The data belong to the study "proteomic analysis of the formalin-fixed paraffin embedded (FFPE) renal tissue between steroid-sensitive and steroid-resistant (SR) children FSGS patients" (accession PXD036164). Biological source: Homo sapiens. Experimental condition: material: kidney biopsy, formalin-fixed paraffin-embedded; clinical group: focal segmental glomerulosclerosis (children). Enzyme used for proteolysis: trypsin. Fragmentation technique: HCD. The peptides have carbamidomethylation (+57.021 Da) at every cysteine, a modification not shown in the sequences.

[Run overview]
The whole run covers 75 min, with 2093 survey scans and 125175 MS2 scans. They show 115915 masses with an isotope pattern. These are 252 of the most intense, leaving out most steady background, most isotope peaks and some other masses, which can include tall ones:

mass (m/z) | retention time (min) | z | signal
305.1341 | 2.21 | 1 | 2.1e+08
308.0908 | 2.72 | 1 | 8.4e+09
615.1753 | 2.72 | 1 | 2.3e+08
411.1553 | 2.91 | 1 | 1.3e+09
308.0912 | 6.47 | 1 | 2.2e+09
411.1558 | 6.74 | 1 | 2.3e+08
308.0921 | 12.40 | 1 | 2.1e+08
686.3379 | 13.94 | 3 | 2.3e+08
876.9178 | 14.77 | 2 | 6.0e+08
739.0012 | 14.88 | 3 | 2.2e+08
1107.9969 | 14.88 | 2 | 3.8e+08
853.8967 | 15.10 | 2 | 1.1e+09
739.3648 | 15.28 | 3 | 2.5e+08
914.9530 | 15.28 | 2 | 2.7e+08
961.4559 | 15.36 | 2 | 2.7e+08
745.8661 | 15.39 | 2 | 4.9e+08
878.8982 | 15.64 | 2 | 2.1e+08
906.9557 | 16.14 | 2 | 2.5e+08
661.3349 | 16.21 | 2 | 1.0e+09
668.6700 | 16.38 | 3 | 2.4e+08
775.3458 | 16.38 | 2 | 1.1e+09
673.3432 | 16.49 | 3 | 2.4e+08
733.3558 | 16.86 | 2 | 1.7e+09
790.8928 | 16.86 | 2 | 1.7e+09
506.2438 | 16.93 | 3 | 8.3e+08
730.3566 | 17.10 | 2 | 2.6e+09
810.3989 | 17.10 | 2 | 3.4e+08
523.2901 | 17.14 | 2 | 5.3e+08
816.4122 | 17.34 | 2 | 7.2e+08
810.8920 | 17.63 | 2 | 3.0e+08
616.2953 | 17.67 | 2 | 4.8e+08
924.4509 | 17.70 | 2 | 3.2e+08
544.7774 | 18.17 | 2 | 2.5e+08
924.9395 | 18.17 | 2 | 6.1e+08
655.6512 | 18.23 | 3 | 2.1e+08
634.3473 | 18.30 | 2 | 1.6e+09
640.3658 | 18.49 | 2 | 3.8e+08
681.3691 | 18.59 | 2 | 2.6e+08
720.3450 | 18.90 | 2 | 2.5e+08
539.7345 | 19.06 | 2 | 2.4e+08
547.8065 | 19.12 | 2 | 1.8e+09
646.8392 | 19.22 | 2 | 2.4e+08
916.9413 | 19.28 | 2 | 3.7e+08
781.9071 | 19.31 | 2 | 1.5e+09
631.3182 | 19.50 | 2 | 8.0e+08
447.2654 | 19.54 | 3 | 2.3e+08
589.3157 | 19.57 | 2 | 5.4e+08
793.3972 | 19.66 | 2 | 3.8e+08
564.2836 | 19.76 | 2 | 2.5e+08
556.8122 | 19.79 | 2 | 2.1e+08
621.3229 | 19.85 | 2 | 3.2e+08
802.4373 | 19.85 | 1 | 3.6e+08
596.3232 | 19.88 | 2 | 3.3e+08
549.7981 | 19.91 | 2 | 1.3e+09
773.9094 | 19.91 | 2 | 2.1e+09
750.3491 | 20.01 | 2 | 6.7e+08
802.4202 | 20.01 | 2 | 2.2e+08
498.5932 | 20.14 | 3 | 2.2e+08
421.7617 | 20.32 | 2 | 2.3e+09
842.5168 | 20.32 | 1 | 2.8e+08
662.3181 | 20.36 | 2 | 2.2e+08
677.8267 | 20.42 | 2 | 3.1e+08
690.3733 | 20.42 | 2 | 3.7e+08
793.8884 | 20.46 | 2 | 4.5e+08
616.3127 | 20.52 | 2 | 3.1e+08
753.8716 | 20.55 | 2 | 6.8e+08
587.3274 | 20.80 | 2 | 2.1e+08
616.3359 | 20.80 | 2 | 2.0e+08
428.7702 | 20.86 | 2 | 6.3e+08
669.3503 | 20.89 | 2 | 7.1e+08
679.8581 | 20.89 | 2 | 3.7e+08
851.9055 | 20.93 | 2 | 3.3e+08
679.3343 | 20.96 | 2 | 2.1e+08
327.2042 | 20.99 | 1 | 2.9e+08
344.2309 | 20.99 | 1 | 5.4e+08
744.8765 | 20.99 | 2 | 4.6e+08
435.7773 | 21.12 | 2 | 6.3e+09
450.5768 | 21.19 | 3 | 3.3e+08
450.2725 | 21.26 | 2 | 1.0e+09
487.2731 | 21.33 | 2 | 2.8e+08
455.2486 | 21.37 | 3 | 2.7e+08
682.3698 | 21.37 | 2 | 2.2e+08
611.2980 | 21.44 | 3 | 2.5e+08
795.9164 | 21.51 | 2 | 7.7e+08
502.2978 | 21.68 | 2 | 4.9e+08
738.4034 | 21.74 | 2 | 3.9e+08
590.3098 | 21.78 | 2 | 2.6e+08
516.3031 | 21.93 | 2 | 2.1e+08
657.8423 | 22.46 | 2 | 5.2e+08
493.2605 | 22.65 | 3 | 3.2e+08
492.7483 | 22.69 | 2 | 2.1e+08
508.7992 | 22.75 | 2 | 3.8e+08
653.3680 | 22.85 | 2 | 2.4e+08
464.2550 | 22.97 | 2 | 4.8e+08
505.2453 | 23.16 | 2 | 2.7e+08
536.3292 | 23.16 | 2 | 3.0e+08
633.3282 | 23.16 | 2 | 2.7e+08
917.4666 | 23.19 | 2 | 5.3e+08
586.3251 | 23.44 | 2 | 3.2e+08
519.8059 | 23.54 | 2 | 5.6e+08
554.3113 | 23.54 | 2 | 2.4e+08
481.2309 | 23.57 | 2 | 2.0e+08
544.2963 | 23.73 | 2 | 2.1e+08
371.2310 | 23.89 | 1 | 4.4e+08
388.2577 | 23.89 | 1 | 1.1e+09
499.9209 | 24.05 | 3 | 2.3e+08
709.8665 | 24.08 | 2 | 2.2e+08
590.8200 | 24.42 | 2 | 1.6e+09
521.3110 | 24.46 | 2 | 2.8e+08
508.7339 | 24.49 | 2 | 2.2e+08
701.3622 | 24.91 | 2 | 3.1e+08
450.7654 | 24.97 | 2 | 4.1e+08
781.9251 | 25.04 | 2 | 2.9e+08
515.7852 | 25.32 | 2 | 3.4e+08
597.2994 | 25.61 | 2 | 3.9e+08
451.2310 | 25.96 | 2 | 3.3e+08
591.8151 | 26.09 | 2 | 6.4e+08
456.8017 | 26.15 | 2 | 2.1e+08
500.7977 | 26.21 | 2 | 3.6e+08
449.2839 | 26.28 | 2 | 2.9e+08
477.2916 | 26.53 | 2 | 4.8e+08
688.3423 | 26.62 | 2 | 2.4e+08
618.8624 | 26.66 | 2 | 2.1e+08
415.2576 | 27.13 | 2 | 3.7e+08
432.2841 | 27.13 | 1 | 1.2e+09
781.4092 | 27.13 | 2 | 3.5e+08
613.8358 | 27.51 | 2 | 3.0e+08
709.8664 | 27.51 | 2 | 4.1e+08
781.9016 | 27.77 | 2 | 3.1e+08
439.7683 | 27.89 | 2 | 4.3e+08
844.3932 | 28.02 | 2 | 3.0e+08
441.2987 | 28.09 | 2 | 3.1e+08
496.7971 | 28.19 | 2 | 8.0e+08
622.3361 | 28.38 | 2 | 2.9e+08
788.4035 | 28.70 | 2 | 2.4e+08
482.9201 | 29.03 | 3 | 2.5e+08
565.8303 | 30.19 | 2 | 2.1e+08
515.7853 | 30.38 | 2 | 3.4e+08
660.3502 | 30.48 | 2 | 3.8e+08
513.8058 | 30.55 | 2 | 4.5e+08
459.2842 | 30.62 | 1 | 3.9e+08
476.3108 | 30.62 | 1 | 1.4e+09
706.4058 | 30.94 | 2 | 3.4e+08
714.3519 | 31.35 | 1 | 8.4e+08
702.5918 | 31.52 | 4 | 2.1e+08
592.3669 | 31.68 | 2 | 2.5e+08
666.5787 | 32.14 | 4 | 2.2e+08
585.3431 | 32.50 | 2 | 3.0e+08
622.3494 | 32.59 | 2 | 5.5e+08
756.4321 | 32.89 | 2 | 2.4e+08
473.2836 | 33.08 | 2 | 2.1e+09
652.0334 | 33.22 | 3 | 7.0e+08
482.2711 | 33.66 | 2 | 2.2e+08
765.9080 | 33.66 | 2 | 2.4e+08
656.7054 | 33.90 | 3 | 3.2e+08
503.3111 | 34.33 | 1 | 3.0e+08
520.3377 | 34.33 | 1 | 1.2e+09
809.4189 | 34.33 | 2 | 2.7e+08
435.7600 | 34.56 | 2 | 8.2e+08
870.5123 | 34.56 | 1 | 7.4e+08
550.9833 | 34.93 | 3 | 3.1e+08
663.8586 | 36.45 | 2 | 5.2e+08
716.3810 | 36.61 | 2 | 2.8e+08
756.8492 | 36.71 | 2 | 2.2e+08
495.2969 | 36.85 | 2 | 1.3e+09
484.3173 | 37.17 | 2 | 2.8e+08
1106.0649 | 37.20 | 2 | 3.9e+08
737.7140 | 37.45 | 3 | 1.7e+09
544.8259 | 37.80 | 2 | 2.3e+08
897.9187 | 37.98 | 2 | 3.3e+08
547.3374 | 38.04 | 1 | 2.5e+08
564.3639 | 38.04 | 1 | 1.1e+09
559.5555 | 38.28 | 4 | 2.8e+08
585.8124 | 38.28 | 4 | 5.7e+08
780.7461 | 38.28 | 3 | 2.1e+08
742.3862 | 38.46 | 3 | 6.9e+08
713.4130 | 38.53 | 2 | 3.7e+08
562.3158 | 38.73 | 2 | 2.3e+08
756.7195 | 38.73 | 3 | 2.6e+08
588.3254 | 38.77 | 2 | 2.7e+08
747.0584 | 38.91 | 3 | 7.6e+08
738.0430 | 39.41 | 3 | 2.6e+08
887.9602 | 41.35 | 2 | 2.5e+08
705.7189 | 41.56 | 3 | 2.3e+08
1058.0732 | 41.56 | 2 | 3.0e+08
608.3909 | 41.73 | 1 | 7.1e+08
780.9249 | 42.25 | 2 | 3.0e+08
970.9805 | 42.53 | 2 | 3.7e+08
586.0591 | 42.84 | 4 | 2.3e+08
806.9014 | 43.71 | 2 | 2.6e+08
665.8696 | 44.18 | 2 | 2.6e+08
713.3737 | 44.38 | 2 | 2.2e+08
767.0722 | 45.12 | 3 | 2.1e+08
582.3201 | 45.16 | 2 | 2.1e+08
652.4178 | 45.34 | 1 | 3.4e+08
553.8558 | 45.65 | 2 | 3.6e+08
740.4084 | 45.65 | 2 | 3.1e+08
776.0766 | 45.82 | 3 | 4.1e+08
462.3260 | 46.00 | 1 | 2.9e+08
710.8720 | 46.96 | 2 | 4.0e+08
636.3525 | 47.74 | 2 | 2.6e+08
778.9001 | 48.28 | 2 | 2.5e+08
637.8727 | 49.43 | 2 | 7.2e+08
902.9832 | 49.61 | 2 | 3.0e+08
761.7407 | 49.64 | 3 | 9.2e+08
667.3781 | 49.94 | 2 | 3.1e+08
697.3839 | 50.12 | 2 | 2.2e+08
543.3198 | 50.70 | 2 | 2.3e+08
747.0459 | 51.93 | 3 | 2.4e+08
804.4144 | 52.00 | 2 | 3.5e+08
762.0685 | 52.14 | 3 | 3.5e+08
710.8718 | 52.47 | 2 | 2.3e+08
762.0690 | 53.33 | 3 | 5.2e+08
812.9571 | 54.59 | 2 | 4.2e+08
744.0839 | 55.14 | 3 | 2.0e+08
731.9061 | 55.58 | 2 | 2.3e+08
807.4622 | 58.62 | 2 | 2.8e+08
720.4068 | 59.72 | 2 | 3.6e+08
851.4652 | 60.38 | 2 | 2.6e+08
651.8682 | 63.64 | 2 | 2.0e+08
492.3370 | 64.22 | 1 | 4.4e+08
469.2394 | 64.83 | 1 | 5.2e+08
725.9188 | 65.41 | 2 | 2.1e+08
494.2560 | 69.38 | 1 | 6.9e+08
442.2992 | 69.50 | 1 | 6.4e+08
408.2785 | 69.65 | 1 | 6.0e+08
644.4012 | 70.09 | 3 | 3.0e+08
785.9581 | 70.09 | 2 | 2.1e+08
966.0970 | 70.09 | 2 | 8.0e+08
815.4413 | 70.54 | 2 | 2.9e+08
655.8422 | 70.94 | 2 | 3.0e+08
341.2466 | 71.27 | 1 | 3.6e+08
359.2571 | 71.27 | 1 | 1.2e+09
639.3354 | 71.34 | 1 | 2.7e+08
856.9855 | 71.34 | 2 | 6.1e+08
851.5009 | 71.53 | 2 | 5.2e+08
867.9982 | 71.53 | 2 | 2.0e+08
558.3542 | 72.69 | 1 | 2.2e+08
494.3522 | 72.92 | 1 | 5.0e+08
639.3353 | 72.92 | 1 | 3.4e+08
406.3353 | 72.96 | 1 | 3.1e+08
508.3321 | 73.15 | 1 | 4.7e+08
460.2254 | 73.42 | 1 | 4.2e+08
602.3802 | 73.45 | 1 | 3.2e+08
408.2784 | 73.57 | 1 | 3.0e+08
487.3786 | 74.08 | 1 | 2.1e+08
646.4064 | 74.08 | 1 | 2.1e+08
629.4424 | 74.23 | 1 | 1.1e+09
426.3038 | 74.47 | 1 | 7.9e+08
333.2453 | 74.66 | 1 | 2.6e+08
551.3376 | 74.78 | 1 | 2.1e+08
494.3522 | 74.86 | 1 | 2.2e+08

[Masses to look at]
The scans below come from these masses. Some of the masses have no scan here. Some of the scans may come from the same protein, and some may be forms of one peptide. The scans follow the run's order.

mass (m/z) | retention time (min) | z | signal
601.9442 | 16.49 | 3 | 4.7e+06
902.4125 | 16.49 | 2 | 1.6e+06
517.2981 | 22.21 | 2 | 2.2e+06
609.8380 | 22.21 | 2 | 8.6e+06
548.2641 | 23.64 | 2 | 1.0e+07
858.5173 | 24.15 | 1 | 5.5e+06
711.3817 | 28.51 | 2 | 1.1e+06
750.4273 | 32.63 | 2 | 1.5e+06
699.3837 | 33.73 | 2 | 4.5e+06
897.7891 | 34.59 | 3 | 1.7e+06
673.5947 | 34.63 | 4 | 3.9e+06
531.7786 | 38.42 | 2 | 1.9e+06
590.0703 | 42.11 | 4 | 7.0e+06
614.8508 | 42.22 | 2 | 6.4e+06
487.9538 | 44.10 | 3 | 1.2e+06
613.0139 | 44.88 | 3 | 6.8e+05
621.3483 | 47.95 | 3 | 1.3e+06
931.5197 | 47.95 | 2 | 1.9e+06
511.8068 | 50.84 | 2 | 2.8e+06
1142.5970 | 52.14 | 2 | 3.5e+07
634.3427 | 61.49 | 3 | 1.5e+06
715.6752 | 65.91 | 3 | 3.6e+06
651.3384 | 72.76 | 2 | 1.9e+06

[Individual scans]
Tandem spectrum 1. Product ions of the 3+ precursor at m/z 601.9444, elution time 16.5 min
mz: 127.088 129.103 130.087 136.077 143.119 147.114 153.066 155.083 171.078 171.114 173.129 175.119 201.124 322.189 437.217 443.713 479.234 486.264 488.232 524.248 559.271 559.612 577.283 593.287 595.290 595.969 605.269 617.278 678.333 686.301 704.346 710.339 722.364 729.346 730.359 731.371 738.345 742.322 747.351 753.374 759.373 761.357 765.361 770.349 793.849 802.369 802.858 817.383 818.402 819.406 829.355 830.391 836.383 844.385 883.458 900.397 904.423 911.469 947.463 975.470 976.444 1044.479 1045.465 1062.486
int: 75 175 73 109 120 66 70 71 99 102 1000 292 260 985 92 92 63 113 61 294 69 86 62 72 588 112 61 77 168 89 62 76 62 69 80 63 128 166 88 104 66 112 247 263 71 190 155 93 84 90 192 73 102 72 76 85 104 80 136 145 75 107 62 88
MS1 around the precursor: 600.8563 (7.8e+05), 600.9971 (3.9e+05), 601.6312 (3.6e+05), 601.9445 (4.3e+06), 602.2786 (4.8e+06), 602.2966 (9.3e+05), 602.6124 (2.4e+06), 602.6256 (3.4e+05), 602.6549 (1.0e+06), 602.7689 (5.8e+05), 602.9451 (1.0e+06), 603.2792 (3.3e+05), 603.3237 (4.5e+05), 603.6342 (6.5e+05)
First choice: SLERPM[Oxidation]SSASM[Oxidation]ASDFR
Est. probability: 99%
Other candidates: -
Annotation: y1 = 175.119, y2 = 322.189, y3 = 437.217, y4 = 524.248, y5 = 595.290, y6 = 742.322, y7 = 829.355, y8 = 900.397, b2 = 201.124, b4 = 486.264, b6 = 730.359, b7 = 817.383, b8 = 904.423, b9 = 975.470, b9^2 = 488.232, b10 = 1062.486, b11^2 = 605.269, y5-H2O = 577.283, y7-CH4SO = 765.361, b8-H2O^2 = 443.713, b9-CH4SO = 911.469, b9-H2O^2 = 479.234, b10-H2O = 1044.479, b10-NH3 = 1045.465, a2 = 173.129, a9 = 947.463

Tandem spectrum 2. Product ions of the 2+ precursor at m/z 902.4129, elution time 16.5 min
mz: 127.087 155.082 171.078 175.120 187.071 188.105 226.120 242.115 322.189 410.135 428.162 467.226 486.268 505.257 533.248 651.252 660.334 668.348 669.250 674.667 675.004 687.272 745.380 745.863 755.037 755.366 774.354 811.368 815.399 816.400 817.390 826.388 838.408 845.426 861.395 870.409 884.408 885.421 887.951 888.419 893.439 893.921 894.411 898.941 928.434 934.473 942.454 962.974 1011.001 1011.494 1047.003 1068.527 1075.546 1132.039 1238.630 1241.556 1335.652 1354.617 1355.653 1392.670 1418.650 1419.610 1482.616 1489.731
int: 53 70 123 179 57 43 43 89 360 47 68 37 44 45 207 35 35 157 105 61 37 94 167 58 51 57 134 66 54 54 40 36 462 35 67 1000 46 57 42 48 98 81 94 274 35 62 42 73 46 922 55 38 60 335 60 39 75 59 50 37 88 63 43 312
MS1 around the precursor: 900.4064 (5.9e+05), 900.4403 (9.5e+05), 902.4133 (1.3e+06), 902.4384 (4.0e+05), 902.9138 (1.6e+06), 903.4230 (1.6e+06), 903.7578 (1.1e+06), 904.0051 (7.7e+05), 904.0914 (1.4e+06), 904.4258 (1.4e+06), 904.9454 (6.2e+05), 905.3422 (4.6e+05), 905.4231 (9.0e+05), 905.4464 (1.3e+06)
Same neutral mass as scan 1, in a different charge state and at about the same time. Shared peaks include scan 1's b4, b7, y1 and y2.
First choice: SLERPM[Oxidation]SSASM[Oxidation]ASDFR
Est. probability: 90%
Other candidates: -
Annotation: y1 = 175.120, y2 = 322.189, b4 = 486.268, b7 = 817.390, b14 = 1482.616, y12-NH3^2 = 651.252, precursor-CH4SO^2 = 870.409

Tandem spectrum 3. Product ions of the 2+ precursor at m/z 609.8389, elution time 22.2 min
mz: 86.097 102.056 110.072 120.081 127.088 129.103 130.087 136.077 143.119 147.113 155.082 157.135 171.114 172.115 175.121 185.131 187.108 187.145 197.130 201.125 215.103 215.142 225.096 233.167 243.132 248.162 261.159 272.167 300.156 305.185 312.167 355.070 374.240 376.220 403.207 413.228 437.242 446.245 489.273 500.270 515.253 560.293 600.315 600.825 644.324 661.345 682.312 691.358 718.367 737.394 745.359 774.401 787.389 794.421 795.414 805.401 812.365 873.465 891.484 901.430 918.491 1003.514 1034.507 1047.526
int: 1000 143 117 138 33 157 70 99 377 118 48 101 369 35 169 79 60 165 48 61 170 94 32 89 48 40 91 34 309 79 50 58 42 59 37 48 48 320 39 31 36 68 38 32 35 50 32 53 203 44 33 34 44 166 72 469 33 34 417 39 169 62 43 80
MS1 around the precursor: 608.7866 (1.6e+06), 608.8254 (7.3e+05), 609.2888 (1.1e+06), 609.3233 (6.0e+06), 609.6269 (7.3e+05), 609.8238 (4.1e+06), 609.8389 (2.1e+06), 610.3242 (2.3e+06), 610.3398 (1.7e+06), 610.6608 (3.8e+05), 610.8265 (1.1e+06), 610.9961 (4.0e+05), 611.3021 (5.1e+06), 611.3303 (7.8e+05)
First choice: VDLPGSSTTLTK
Est. probability: 99%
Other candidates: -
Annotation: y1 = 147.113, y2 = 248.162, y7 = 737.394, y8 = 794.421, y9 = 891.484, y9^2 = 446.245, y11^2 = 560.293, b2 = 215.103, y1-H2O = 129.103, y1-NH3 = 130.087, y9-H2O = 873.465, y9-H2O^2 = 437.242, a2 = 187.108, precursor-H2O^2 = 600.825, immonium L/I = 86.097
Likely interfering peptide: GLEISGTFTHR (2+), giving b2 = 171.114, y1 = 175.121, b3 = 300.156, y3 = 413.228, b5 = 500.270, y5 = 661.345, y6 = 718.367, y7 = 805.401, y9 = 1047.526

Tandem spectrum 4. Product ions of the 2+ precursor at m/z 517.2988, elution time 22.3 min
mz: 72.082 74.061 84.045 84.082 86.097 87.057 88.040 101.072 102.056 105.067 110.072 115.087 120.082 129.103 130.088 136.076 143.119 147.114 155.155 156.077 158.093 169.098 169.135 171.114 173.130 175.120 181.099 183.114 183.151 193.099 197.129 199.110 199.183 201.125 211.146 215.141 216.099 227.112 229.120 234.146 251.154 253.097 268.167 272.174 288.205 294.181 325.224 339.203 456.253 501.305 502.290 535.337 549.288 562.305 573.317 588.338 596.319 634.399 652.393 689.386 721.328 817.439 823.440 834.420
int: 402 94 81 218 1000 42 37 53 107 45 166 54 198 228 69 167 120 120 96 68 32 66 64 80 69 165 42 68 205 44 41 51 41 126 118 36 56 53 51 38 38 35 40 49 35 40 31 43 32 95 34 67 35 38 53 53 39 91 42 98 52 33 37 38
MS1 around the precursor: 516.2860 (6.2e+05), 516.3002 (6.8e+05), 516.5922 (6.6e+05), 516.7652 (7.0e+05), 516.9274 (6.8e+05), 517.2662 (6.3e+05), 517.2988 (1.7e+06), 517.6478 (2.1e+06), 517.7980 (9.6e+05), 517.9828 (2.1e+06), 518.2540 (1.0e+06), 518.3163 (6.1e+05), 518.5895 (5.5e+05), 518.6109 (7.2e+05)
First choice: SQKDIEGKK with an M+1 precursor
Est. probability: 15%
Other candidates: SQKRSAVEK with an M+1 precursor (prob. 15%)
More than one peptide fits the precursor and some of the fragments.
Annotation for the first candidate: y1 = 147.114, y6 = 689.386, b2 = 216.099, y1-H2O = 129.103, y1-NH3 = 130.088, immonium E-H2O = 84.045, immonium K-NH3 = 84.082, immonium L/I = 86.097, immonium D = 88.040, immonium Q = 101.072, immonium E = 102.056

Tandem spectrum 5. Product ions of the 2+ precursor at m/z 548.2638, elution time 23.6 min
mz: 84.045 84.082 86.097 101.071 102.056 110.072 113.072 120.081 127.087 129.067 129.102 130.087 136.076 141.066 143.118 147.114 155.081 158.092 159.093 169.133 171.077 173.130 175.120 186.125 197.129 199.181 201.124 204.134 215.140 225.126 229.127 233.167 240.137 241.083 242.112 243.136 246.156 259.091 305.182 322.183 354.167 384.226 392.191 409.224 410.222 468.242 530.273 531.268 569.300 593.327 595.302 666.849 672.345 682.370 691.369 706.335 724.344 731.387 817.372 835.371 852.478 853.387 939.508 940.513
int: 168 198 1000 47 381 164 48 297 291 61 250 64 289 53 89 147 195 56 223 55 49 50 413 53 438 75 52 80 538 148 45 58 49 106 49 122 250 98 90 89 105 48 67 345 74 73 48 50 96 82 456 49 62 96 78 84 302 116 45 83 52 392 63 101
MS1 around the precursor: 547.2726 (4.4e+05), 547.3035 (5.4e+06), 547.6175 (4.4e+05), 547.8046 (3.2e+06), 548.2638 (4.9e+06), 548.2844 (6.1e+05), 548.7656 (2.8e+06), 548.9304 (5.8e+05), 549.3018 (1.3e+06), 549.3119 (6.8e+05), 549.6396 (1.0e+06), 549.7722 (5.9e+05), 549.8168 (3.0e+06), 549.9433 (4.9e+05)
First choice: ELEEWYAR
Est. probability: 99%
Other candidates: -
Annotation: y1 = 175.120, y2 = 246.156, y3 = 409.224, y4 = 595.302, y5 = 724.344, y6 = 853.387, b2 = 243.136, y1-NH3 = 158.092, y2-NH3 = 229.127, y3-NH3 = 392.191, y5-H2O = 706.335, y6-H2O = 835.371, b2-H2O = 225.126, b3-H2O = 354.167, a1 = 102.056, a2 = 215.140, internal EE-H2O = 241.083, internal EE = 259.091, immonium E-H2O = 84.045, immonium L/I = 86.097, immonium Y = 136.076, immonium W = 159.093

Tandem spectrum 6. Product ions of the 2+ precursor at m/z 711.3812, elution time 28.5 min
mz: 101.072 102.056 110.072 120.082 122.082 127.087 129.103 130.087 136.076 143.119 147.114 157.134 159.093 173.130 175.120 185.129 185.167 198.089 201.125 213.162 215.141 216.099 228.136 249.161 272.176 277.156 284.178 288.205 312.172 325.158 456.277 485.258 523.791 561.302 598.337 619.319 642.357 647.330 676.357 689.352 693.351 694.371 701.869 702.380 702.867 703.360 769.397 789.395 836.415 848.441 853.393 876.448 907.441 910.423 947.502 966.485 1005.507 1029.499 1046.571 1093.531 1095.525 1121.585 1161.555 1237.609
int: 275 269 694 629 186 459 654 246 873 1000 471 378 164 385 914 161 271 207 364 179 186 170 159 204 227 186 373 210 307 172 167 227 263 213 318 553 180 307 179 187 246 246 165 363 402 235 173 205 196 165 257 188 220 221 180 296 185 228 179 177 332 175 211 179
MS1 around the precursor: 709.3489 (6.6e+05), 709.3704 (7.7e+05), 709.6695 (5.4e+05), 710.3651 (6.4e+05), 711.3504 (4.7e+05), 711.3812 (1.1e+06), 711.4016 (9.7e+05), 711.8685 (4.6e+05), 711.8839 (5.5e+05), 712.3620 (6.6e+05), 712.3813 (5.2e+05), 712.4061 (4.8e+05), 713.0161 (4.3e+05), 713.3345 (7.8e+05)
First choice: AIK[Methyl]ELEEWYAR
Est. probability: 90%
Other candidates: -
Annotation: y1 = 175.120, y6 = 853.393, y7 = 966.485, y8 = 1095.525, y9 = 1237.609, y9^2 = 619.319, b2 = 185.129, b4 = 456.277, a2 = 157.134, precursor-H2O^2 = 702.380, precursor-NH3^2 = 702.867, immonium E = 102.056, immonium Y = 136.076, immonium W = 159.093

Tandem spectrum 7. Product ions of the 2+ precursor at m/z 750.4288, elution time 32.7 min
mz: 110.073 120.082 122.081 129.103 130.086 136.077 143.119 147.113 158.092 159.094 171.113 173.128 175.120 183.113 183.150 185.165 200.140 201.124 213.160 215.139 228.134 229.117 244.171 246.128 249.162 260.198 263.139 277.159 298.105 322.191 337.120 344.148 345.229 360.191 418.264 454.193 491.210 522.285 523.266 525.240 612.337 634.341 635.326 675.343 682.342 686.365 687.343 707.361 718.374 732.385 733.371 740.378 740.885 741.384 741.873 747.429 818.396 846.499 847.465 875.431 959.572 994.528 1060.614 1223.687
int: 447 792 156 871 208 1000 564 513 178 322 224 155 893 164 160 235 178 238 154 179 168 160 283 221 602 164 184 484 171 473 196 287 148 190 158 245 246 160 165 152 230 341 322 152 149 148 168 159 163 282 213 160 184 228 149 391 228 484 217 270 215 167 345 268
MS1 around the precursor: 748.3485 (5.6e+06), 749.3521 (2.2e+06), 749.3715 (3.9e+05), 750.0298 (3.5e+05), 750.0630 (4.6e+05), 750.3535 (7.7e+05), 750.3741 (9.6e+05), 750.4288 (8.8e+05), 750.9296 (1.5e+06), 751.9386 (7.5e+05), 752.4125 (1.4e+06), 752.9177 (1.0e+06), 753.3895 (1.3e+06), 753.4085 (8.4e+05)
First choice: YLYTLVITDK[Methyl]EK
Est. probability: 65%
Other candidates: YLYTLVITDKE[Methyl]K (prob. 25%)
These differ only in where the modification sits.
Annotation for the first candidate: y1 = 147.113, y3 = 418.264, y5 = 634.341, y6 = 747.429, y7 = 846.499, y8 = 959.572, y9 = 1060.614, y10 = 1223.687, y10^2 = 612.337, b2 = 277.159, y1-H2O = 129.103, y1-NH3 = 130.086, a2 = 249.162, immonium Y = 136.077

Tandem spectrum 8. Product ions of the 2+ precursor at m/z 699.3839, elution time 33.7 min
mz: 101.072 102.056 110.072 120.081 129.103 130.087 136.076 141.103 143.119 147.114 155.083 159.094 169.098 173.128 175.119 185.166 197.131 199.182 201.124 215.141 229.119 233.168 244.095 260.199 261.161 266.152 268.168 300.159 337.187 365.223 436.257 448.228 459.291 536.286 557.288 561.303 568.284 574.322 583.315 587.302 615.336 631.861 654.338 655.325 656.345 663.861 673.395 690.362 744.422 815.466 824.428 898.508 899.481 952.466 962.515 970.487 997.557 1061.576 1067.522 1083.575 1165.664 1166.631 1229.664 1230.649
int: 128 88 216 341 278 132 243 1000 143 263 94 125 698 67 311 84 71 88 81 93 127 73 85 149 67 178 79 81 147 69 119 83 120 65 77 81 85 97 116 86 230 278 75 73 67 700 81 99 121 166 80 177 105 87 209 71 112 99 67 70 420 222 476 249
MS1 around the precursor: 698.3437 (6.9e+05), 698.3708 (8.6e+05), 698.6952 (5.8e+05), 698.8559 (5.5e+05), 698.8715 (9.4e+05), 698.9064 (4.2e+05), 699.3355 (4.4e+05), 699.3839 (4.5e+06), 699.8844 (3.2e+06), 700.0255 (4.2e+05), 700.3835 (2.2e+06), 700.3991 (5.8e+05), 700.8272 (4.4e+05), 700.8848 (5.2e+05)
First choice: APPAVM[Oxidation]AAVDQALK
Est. probability: 99%
Other candidates: -
Annotation: y1 = 147.114, y2 = 260.199, y4 = 459.291, y5 = 574.322, y6 = 673.395, y7 = 744.422, y8 = 815.466, y9 = 962.515, y10 = 1061.576, y12 = 1229.664, y12^2 = 615.336, y13^2 = 663.861, b2 = 169.098, b3 = 266.152, b4 = 337.187, b5 = 436.257, b7 = 654.338, b9 = 824.428, b11 = 1067.522, y1-H2O = 129.103, y1-NH3 = 130.087, y5-NH3 = 557.288, y9-CH4SO = 898.508, y12-CH4SO = 1165.664, y13-CH4SO^2 = 631.861, a2 = 141.103, internal DQ = 244.095, internal PAV = 268.168, internal PPAV = 365.223, immonium Q = 101.072

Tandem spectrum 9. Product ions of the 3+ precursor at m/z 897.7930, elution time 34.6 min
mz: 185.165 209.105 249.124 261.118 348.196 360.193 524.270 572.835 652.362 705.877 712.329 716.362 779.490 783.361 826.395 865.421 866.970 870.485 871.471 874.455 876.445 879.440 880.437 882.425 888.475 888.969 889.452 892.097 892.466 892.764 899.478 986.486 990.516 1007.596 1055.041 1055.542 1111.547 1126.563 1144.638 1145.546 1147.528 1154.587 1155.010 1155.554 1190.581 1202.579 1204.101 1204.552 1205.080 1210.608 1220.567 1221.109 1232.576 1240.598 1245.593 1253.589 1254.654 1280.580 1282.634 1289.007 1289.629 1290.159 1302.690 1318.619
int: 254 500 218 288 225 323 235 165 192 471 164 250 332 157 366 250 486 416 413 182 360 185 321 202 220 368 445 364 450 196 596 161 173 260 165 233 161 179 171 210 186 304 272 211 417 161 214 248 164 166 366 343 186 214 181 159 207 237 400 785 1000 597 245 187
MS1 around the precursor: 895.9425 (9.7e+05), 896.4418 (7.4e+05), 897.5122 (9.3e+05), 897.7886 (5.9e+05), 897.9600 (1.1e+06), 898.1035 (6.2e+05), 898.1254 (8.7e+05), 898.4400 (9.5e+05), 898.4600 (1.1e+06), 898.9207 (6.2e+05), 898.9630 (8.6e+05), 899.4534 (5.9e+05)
First choice: HAM[Oxidation]NLEAVNTYEGTHDIHALILGR
Est. probability: 90%
Other candidates: -
Annotation: y7 = 779.490, y9 = 1007.596, y10 = 1144.638, y10^2 = 572.835, y18^2 = 990.516, y19^2 = 1055.041, b2 = 209.105, b8 = 882.425, precursor-CH4SO^3 = 876.445, precursor-NH3^3 = 892.097, y19^2 iso1 = 1055.542

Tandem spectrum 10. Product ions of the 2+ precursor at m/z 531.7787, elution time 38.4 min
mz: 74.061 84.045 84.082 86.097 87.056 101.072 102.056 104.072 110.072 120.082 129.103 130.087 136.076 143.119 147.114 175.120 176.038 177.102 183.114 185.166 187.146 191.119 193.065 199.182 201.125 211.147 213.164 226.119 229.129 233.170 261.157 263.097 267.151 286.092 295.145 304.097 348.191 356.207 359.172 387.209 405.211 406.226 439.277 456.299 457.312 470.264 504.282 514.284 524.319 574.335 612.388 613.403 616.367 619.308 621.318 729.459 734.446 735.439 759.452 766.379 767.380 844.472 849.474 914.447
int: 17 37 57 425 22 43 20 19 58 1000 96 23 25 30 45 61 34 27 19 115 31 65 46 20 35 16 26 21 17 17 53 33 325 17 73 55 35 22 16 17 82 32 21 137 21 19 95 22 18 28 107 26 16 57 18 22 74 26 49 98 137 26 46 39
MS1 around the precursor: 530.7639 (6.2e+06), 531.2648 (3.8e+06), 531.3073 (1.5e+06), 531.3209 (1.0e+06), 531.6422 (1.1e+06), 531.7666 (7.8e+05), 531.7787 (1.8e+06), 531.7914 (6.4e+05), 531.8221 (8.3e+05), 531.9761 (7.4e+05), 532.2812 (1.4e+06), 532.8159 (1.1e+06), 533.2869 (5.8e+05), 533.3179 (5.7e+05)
First choice: [Formyl]-M[Oxidation]QFGVPLAR
Est. probability: 50%
Other candidates: -
Annotation: y1 = 175.120, y4 = 456.299, y6 = 612.388, y7 = 759.452, b1 = 176.038, b2 = 304.097, y2-NH3 = 229.129, b2-H2O = 286.092, internal PL = 211.147, immonium Q-NH3 = 84.045, immonium L/I = 86.097, immonium Q = 101.072, immonium F = 120.082

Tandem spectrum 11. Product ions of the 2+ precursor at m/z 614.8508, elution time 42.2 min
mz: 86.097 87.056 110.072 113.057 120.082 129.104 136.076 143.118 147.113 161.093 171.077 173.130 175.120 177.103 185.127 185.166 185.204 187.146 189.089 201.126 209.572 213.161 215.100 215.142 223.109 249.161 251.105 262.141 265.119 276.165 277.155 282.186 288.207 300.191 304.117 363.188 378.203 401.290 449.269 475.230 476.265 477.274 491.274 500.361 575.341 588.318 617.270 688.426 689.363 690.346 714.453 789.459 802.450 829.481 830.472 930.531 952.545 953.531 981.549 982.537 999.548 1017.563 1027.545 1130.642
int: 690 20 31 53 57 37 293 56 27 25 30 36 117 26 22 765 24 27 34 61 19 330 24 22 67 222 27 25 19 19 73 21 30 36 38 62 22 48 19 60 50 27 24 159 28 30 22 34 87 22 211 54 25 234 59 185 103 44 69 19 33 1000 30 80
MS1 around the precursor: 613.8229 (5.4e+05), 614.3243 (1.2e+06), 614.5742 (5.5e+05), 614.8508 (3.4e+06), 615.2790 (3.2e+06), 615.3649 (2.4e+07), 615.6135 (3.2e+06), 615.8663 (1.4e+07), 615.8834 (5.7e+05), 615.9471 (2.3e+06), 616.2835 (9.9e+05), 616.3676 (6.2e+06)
First choice: YLYTLVITDK
Est. probability: 99%
Other candidates: -
Annotation: y1 = 147.113, y2 = 262.141, y3 = 363.188, y5 = 575.341, y6 = 688.426, y8 = 952.545, b2 = 277.155, y1-H2O = 129.104, a2 = 249.161, internal LYT = 378.203, internal YTLV = 477.274, immonium L/I = 86.097, immonium Y = 136.076
Likely interfering peptide: VLSTDVDVILR (2+), giving y1 = 175.120, b2 = 213.161, b3 = 300.191, y3 = 401.290, y6 = 714.453, y7 = 829.481, y8 = 930.531, y9 = 1017.563, y10 = 1130.642

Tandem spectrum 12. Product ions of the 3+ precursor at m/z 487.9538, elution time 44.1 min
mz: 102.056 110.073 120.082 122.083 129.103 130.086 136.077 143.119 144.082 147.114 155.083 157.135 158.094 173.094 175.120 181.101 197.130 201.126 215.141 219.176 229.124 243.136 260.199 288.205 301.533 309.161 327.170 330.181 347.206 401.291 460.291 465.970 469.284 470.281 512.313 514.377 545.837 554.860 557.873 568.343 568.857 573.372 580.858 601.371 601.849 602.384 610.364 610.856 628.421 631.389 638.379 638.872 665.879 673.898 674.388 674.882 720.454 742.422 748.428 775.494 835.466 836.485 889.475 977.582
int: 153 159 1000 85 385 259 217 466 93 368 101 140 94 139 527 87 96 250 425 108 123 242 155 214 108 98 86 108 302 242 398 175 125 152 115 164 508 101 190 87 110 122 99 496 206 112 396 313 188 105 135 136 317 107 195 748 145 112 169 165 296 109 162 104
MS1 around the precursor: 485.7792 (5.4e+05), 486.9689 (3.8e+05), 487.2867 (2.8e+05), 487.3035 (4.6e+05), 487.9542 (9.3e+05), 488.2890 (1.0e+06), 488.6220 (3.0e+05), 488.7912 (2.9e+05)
First choice: IEEIK[Methyl]DFLLTAR
Est. probability: 90%
Other candidates: -
Annotation: y1 = 175.120, y3 = 347.206, y4 = 460.291, y5 = 573.372, y7 = 835.466, y8 = 977.582, y9^2 = 545.837, y10^2 = 610.364, y11^2 = 674.882, b2 = 243.136, b7 = 889.475, y1-NH3 = 158.094, y3-NH3 = 330.181, y10-NH3^2 = 601.849, y11-H2O^2 = 665.879, a2 = 215.141, internal TA-H2O = 155.083, internal TA = 173.094, immonium E = 102.056, immonium F = 120.082

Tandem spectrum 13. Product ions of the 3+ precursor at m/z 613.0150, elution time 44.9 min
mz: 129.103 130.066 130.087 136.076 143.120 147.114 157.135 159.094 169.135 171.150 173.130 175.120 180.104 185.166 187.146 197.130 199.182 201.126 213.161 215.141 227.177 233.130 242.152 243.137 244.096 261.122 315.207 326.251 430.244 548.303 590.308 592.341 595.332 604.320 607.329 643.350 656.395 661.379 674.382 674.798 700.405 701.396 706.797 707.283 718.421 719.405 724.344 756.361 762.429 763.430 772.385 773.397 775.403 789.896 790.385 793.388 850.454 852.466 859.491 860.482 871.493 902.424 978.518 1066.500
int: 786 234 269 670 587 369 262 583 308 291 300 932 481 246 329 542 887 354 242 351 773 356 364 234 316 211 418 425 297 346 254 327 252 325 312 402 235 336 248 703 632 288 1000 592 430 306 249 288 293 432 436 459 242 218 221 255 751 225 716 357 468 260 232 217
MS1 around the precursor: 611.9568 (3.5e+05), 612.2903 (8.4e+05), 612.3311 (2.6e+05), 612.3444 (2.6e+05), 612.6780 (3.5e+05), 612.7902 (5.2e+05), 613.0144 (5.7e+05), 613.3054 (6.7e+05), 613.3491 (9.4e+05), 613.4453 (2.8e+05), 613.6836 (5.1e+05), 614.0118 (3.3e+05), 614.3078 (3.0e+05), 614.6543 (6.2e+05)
First choice: FK[Methyl]VDLTPYPTISSINK
Est. probability: 30%
Other candidates: FKVD[Methyl]LTPYPTISSINK (prob. 10%)
These differ only in where the modification sits.
Annotation for the first candidate: y1 = 147.114, y5 = 548.303, y6 = 661.379, y7 = 762.429, y8 = 859.491, y8^2 = 430.244, b6 = 718.421, b8 = 978.518, y1-H2O = 129.103, y1-NH3 = 130.087, b6-H2O = 700.405, b6-NH3 = 701.396, precursor-NH3^3 = 607.329, immonium Y = 136.076

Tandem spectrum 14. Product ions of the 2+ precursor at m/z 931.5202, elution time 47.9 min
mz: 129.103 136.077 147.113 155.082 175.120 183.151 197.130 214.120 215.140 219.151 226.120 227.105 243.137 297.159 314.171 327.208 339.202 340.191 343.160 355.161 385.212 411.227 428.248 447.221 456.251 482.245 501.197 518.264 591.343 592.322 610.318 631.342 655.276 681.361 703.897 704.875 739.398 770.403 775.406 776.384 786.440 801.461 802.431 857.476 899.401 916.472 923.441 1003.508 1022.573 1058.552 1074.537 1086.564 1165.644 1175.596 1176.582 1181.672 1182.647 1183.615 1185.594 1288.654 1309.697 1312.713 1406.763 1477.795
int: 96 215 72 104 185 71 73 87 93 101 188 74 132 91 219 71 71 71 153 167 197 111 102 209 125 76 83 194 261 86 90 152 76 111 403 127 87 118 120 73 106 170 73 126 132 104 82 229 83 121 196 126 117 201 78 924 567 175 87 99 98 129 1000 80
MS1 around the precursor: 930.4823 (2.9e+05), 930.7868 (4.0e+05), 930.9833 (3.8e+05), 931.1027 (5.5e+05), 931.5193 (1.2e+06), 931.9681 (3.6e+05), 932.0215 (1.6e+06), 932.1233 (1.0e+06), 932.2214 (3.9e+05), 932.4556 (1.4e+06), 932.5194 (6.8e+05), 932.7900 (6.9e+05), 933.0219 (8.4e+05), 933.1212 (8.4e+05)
First choice: LEAAAPGAPGGLAGQLEALR
Est. probability: 99%
Other candidates: -
Annotation: y1 = 175.120, y7 = 786.440, y8 = 857.476, y12 = 1181.672, y12^2 = 591.343, y14 = 1309.697, y15 = 1406.763, y15^2 = 703.897, y16 = 1477.795, y16^2 = 739.398, b2 = 243.137, b3 = 314.171, b4 = 385.212, b5 = 456.251, b7 = 610.318, b8 = 681.361, b13-H2O = 1058.552, a2 = 215.140, a5 = 428.248, internal PG = 155.082, internal AAA = 214.120, internal APG = 226.120, internal AAPG = 297.159, internal EAAA = 343.160

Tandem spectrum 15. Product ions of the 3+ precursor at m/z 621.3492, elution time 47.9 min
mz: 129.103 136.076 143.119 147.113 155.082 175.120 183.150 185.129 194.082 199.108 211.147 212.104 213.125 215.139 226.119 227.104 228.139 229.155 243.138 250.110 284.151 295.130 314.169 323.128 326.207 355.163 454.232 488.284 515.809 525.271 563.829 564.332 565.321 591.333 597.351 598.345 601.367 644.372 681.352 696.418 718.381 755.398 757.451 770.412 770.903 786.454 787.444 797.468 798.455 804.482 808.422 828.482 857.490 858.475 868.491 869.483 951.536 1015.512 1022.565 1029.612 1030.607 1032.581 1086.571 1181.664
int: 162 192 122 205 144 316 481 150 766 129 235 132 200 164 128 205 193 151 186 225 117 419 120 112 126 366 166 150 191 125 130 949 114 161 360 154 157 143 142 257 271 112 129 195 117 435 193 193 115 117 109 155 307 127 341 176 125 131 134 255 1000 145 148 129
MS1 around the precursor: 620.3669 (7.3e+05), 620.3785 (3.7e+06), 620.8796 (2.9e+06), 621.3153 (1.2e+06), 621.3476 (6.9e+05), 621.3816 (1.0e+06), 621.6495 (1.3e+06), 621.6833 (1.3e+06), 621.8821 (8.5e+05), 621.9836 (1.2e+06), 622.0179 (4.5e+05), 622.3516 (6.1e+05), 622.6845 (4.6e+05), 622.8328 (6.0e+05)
The same neutral mass as scan 14, at another charge and at about the same time. The peaks in common include scan 14's b2, b3, b8, y1, y7, y8, y12 and y12^2.
First choice: LEAAAPGAPGGLAGQLEALR
Est. probability: 90%
Other candidates: -
Annotation: y1 = 175.120, y4 = 488.284, y5 = 601.367, y7 = 786.454, y8 = 857.490, y12 = 1181.664, y12^2 = 591.333, b2 = 243.138, b3 = 314.169, b8 = 681.352, a2 = 215.139

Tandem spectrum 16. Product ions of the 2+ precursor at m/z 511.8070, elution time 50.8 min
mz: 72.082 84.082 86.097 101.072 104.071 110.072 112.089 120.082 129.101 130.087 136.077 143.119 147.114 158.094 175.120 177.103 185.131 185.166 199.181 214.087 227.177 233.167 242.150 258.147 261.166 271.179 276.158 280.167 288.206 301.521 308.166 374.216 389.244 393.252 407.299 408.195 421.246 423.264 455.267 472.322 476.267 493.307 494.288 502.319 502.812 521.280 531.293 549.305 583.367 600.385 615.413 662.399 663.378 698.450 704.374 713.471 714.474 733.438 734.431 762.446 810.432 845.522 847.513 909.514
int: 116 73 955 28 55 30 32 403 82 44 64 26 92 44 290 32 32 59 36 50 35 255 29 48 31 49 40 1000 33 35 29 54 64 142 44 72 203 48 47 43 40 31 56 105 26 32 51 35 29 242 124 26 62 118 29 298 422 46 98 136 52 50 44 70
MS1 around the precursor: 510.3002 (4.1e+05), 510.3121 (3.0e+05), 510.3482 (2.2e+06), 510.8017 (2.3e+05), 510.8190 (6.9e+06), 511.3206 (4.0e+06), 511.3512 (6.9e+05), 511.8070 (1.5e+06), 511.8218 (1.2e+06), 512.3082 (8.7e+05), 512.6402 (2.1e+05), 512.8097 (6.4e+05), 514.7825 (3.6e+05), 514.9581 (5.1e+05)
First choice: LFM[Oxidation]LLLEK
Est. probability: 99%
Other candidates: -
Annotation: y1 = 147.114, y2 = 276.158, y3 = 389.244, y4 = 502.319, y5 = 615.413, y6 = 762.446, y7 = 909.514, y7^2 = 455.267, b3 = 408.195, b4 = 521.280, y1-H2O = 129.101, y1-NH3 = 130.087, y2-H2O = 258.147, y6-CH4SO = 698.450, y7-CH4SO = 845.522, y7-CH4SO^2 = 423.264, a2 = 233.167, immonium K-NH3 = 84.082, immonium L/I = 86.097, immonium F = 120.082

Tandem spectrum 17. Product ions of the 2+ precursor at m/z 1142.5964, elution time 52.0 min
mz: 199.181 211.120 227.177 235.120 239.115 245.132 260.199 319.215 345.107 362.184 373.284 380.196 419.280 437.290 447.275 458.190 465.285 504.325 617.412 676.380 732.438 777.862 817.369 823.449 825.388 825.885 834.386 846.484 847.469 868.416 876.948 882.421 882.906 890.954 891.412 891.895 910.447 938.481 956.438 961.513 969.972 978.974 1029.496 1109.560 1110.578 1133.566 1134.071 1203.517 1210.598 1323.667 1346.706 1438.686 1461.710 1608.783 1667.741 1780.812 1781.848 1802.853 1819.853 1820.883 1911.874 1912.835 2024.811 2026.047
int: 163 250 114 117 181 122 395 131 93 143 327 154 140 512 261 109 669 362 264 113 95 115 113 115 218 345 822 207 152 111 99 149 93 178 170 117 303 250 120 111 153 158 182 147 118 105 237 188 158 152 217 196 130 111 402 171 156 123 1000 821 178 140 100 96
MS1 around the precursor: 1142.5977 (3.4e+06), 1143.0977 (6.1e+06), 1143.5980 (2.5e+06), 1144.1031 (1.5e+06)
First choice: no peptide assigned

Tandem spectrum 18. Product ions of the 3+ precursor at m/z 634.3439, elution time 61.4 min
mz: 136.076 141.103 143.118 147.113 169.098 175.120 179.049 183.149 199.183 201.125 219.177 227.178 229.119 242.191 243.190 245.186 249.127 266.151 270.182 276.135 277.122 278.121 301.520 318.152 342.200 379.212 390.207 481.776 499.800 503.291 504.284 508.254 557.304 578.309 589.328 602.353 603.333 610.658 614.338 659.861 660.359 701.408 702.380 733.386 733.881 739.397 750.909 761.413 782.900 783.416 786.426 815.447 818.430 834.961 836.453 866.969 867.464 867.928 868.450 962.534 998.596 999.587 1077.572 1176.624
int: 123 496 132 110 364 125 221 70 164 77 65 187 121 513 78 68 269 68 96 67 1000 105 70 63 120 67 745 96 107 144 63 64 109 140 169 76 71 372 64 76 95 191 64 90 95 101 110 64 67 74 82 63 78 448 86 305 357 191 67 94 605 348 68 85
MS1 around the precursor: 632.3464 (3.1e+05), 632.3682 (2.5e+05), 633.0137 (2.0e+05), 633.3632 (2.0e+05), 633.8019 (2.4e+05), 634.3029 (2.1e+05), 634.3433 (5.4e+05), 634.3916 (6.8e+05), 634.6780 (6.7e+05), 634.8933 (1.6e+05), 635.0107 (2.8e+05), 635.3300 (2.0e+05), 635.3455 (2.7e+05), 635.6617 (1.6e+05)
Against scan 8, this peptide measures about 503.26 Da heavier. Shared peaks include scan 8's b2 and b3. Shifted by that mass, divided by the ion's charge: that scan's y4 to 962.534 (y8 here), y5 to 1077.572 (y9 here), y12^2 to 866.969 (y16^2 here).
First choice: APPAVM[Oxidation]AAVDQALK[Methyl]EFGR
Est. probability: 80%
Other candidates: -
Annotation: y1 = 175.120, y3 = 379.212, y4 = 508.254, y8 = 962.534, y8^2 = 481.776, y9 = 1077.572, y10 = 1176.624, y12^2 = 659.861, y13^2 = 733.386, y14^2 = 782.900, y15^2 = 818.430, y16^2 = 866.969, y16^3 = 578.309, y17^3 = 610.658, b2 = 169.098, b3 = 266.151, y14-CH4SO^2 = 750.909, y16-CH4SO^2 = 834.961, a2 = 141.103, y12^2 iso1 = 660.359, y13^2 iso1 = 733.881, y16^2 iso1 = 867.464

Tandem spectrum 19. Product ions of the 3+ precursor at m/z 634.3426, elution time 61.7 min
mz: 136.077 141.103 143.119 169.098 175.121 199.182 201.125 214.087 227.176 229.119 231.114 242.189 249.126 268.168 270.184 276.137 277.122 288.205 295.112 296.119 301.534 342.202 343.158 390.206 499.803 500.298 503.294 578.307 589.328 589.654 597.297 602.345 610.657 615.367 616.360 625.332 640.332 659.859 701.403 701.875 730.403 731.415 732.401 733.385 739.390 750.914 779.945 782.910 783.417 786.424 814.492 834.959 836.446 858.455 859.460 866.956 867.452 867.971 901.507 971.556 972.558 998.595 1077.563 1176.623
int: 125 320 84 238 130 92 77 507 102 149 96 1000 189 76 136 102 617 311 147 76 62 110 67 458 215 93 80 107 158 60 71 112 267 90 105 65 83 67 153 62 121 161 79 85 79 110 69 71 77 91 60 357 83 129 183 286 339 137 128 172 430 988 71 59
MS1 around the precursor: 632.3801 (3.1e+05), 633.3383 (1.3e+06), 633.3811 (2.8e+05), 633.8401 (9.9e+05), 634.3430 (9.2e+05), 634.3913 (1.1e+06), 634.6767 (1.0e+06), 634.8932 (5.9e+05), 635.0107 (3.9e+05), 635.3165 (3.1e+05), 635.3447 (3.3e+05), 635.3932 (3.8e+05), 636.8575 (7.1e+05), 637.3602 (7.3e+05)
First choice: APPAVM[Oxidation]AAVDQALK[Methyl]EFGR
Est. probability: 15%
Other candidates: APPAVM[Oxidation]AAVD[Methyl]QALKEFGR (prob. 15%); APPAVM[Oxidation]AAVDQALKE[Methyl]FGR (prob. 5%)
These differ only in where the modification sits.
Annotation for the first candidate: y1 = 175.121, y9 = 1077.563, y10 = 1176.623, y12^2 = 659.859, y13^2 = 733.385, y14^2 = 782.910, y16^2 = 866.956, y16^3 = 578.307, y17^3 = 610.657, b2 = 169.098, y14-CH4SO^2 = 750.914, y16-CH4SO^2 = 834.959, y16-NH3^2 = 858.455, a2 = 141.103, y14^2 iso1 = 783.417, y16^2 iso1 = 867.452

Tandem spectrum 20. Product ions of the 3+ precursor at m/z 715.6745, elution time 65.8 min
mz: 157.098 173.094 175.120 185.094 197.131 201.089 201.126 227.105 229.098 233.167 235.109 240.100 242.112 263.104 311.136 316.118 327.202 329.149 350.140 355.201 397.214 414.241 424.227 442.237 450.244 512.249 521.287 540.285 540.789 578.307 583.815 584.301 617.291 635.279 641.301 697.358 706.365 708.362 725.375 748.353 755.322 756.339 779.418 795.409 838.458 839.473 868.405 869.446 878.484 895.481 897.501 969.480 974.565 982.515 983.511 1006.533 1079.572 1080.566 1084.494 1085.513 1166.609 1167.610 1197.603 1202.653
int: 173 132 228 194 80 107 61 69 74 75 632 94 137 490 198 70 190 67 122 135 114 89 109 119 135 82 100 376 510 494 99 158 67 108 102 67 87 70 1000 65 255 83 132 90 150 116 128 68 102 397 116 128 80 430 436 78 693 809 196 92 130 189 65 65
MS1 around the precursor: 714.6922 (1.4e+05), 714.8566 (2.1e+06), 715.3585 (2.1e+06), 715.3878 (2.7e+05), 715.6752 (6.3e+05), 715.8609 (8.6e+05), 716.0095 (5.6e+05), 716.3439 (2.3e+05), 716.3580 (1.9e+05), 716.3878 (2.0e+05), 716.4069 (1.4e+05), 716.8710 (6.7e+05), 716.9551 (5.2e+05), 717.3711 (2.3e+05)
First choice: unassigned

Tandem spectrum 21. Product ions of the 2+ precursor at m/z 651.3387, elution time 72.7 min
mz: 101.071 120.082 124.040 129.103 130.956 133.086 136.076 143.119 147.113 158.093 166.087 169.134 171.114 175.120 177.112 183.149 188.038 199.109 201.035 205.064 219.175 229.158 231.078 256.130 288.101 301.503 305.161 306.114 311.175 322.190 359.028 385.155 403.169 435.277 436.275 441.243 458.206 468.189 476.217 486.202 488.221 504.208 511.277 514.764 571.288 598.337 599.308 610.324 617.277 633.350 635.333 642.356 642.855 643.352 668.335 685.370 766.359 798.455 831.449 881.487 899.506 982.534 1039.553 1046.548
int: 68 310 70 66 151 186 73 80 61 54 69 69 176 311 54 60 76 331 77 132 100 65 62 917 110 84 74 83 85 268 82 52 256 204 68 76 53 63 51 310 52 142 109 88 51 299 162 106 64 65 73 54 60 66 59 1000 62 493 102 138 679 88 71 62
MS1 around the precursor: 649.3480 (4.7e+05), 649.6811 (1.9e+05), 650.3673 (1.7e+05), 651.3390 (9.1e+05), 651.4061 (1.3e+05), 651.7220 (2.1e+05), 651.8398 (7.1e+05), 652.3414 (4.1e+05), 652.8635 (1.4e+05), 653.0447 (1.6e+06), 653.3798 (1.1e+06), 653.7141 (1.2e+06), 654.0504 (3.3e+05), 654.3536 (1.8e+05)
First choice: [Formyl]-GLGM[Oxidation]TLSYLFR
Est. probability: 90%
Other candidates: -
Annotation: y1 = 175.120, y2 = 322.190, y3 = 435.277, y4 = 598.337, y5 = 685.370, y6 = 798.455, y7 = 899.506, y8 = 1046.548, b2 = 199.109, b3 = 256.130, b4 = 403.169, b5 = 504.208, y1-NH3 = 158.093, y2-NH3 = 305.161, y5-NH3 = 668.335, y7-H2O = 881.487, y7-H2O^2 = 441.243, y8-H2O^2 = 514.764, b4-H2O = 385.155, b5-H2O = 486.202, a2 = 171.114, a5 = 476.217, internal GM[Oxidation] = 205.064, internal GM[Oxidation]T-H2O = 288.101, internal GM[Oxidation]T = 306.114, immonium F = 120.082, immonium Y = 136.076

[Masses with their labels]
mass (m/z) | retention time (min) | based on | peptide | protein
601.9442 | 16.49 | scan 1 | SLERPM[Oxidation]SSASM[Oxidation]ASDFR | SORBS2
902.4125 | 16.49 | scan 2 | SLERPM[Oxidation]SSASM[Oxidation]ASDFR | SORBS2
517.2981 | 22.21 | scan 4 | SQKDIEGKK with an M+1 precursor (only a guess) | -
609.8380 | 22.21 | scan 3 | VDLPGSSTTLTK | SORBS2
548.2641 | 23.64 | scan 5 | ELEEWYAR | CLTA
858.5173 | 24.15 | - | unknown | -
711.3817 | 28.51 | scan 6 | AIK[Methyl]ELEEWYAR | CLTA
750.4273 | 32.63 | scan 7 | YLYTLVITDK[Methyl]EK (site uncertain) | RPL38
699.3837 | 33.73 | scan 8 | APPAVM[Oxidation]AAVDQALK | DECR2
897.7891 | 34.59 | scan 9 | HAM[Oxidation]NLEAVNTYEGTHDIHALILGR | GCDH
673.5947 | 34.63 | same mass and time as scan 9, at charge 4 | HAM[Oxidation]NLEAVNTYEGTHDIHALILGR | GCDH
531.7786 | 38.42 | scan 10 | [Formyl]-M[Oxidation]QFGVPLAR (only a guess) | GCDH, if the peptide is right
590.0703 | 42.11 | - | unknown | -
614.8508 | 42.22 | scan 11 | YLYTLVITDK | RPL38
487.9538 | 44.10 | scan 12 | IEEIK[Methyl]DFLLTAR | RPL38
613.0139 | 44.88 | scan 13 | FK[Methyl]VDLTPYPTISSINK (only a guess) | GSTZ1, if the peptide is right
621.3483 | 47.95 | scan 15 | LEAAAPGAPGGLAGQLEALR | EXOC3L2
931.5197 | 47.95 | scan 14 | LEAAAPGAPGGLAGQLEALR | EXOC3L2
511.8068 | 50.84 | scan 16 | LFM[Oxidation]LLLEK | DDB1
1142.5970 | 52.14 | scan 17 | unknown | -
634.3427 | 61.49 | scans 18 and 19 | APPAVM[Oxidation]AAVDQALK[Methyl]EFGR (uncertain) | DECR2, if the peptide is right
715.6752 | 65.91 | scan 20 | unknown | -
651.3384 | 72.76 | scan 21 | [Formyl]-GLGM[Oxidation]TLSYLFR | NDUFS8

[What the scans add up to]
- Scans 1, 2 and 3: 2 peptides of Sorbin and SH3 domain-containing protein 2 (SORBS2, O94875). These scans cover residues 239-254 and 282-293 of its 1100 residues.
- Scans 5 and 6: 2 peptides of Clathrin light chain A (CLTA, P09496). These scans cover residues 139-149 of its 248 residues.
- Scans 7, 11 and 12: 3 peptides of Large ribosomal subunit protein eL38 (RPL38, P63173). These scans cover residues 5-16 and 41-52 of its 70 residues.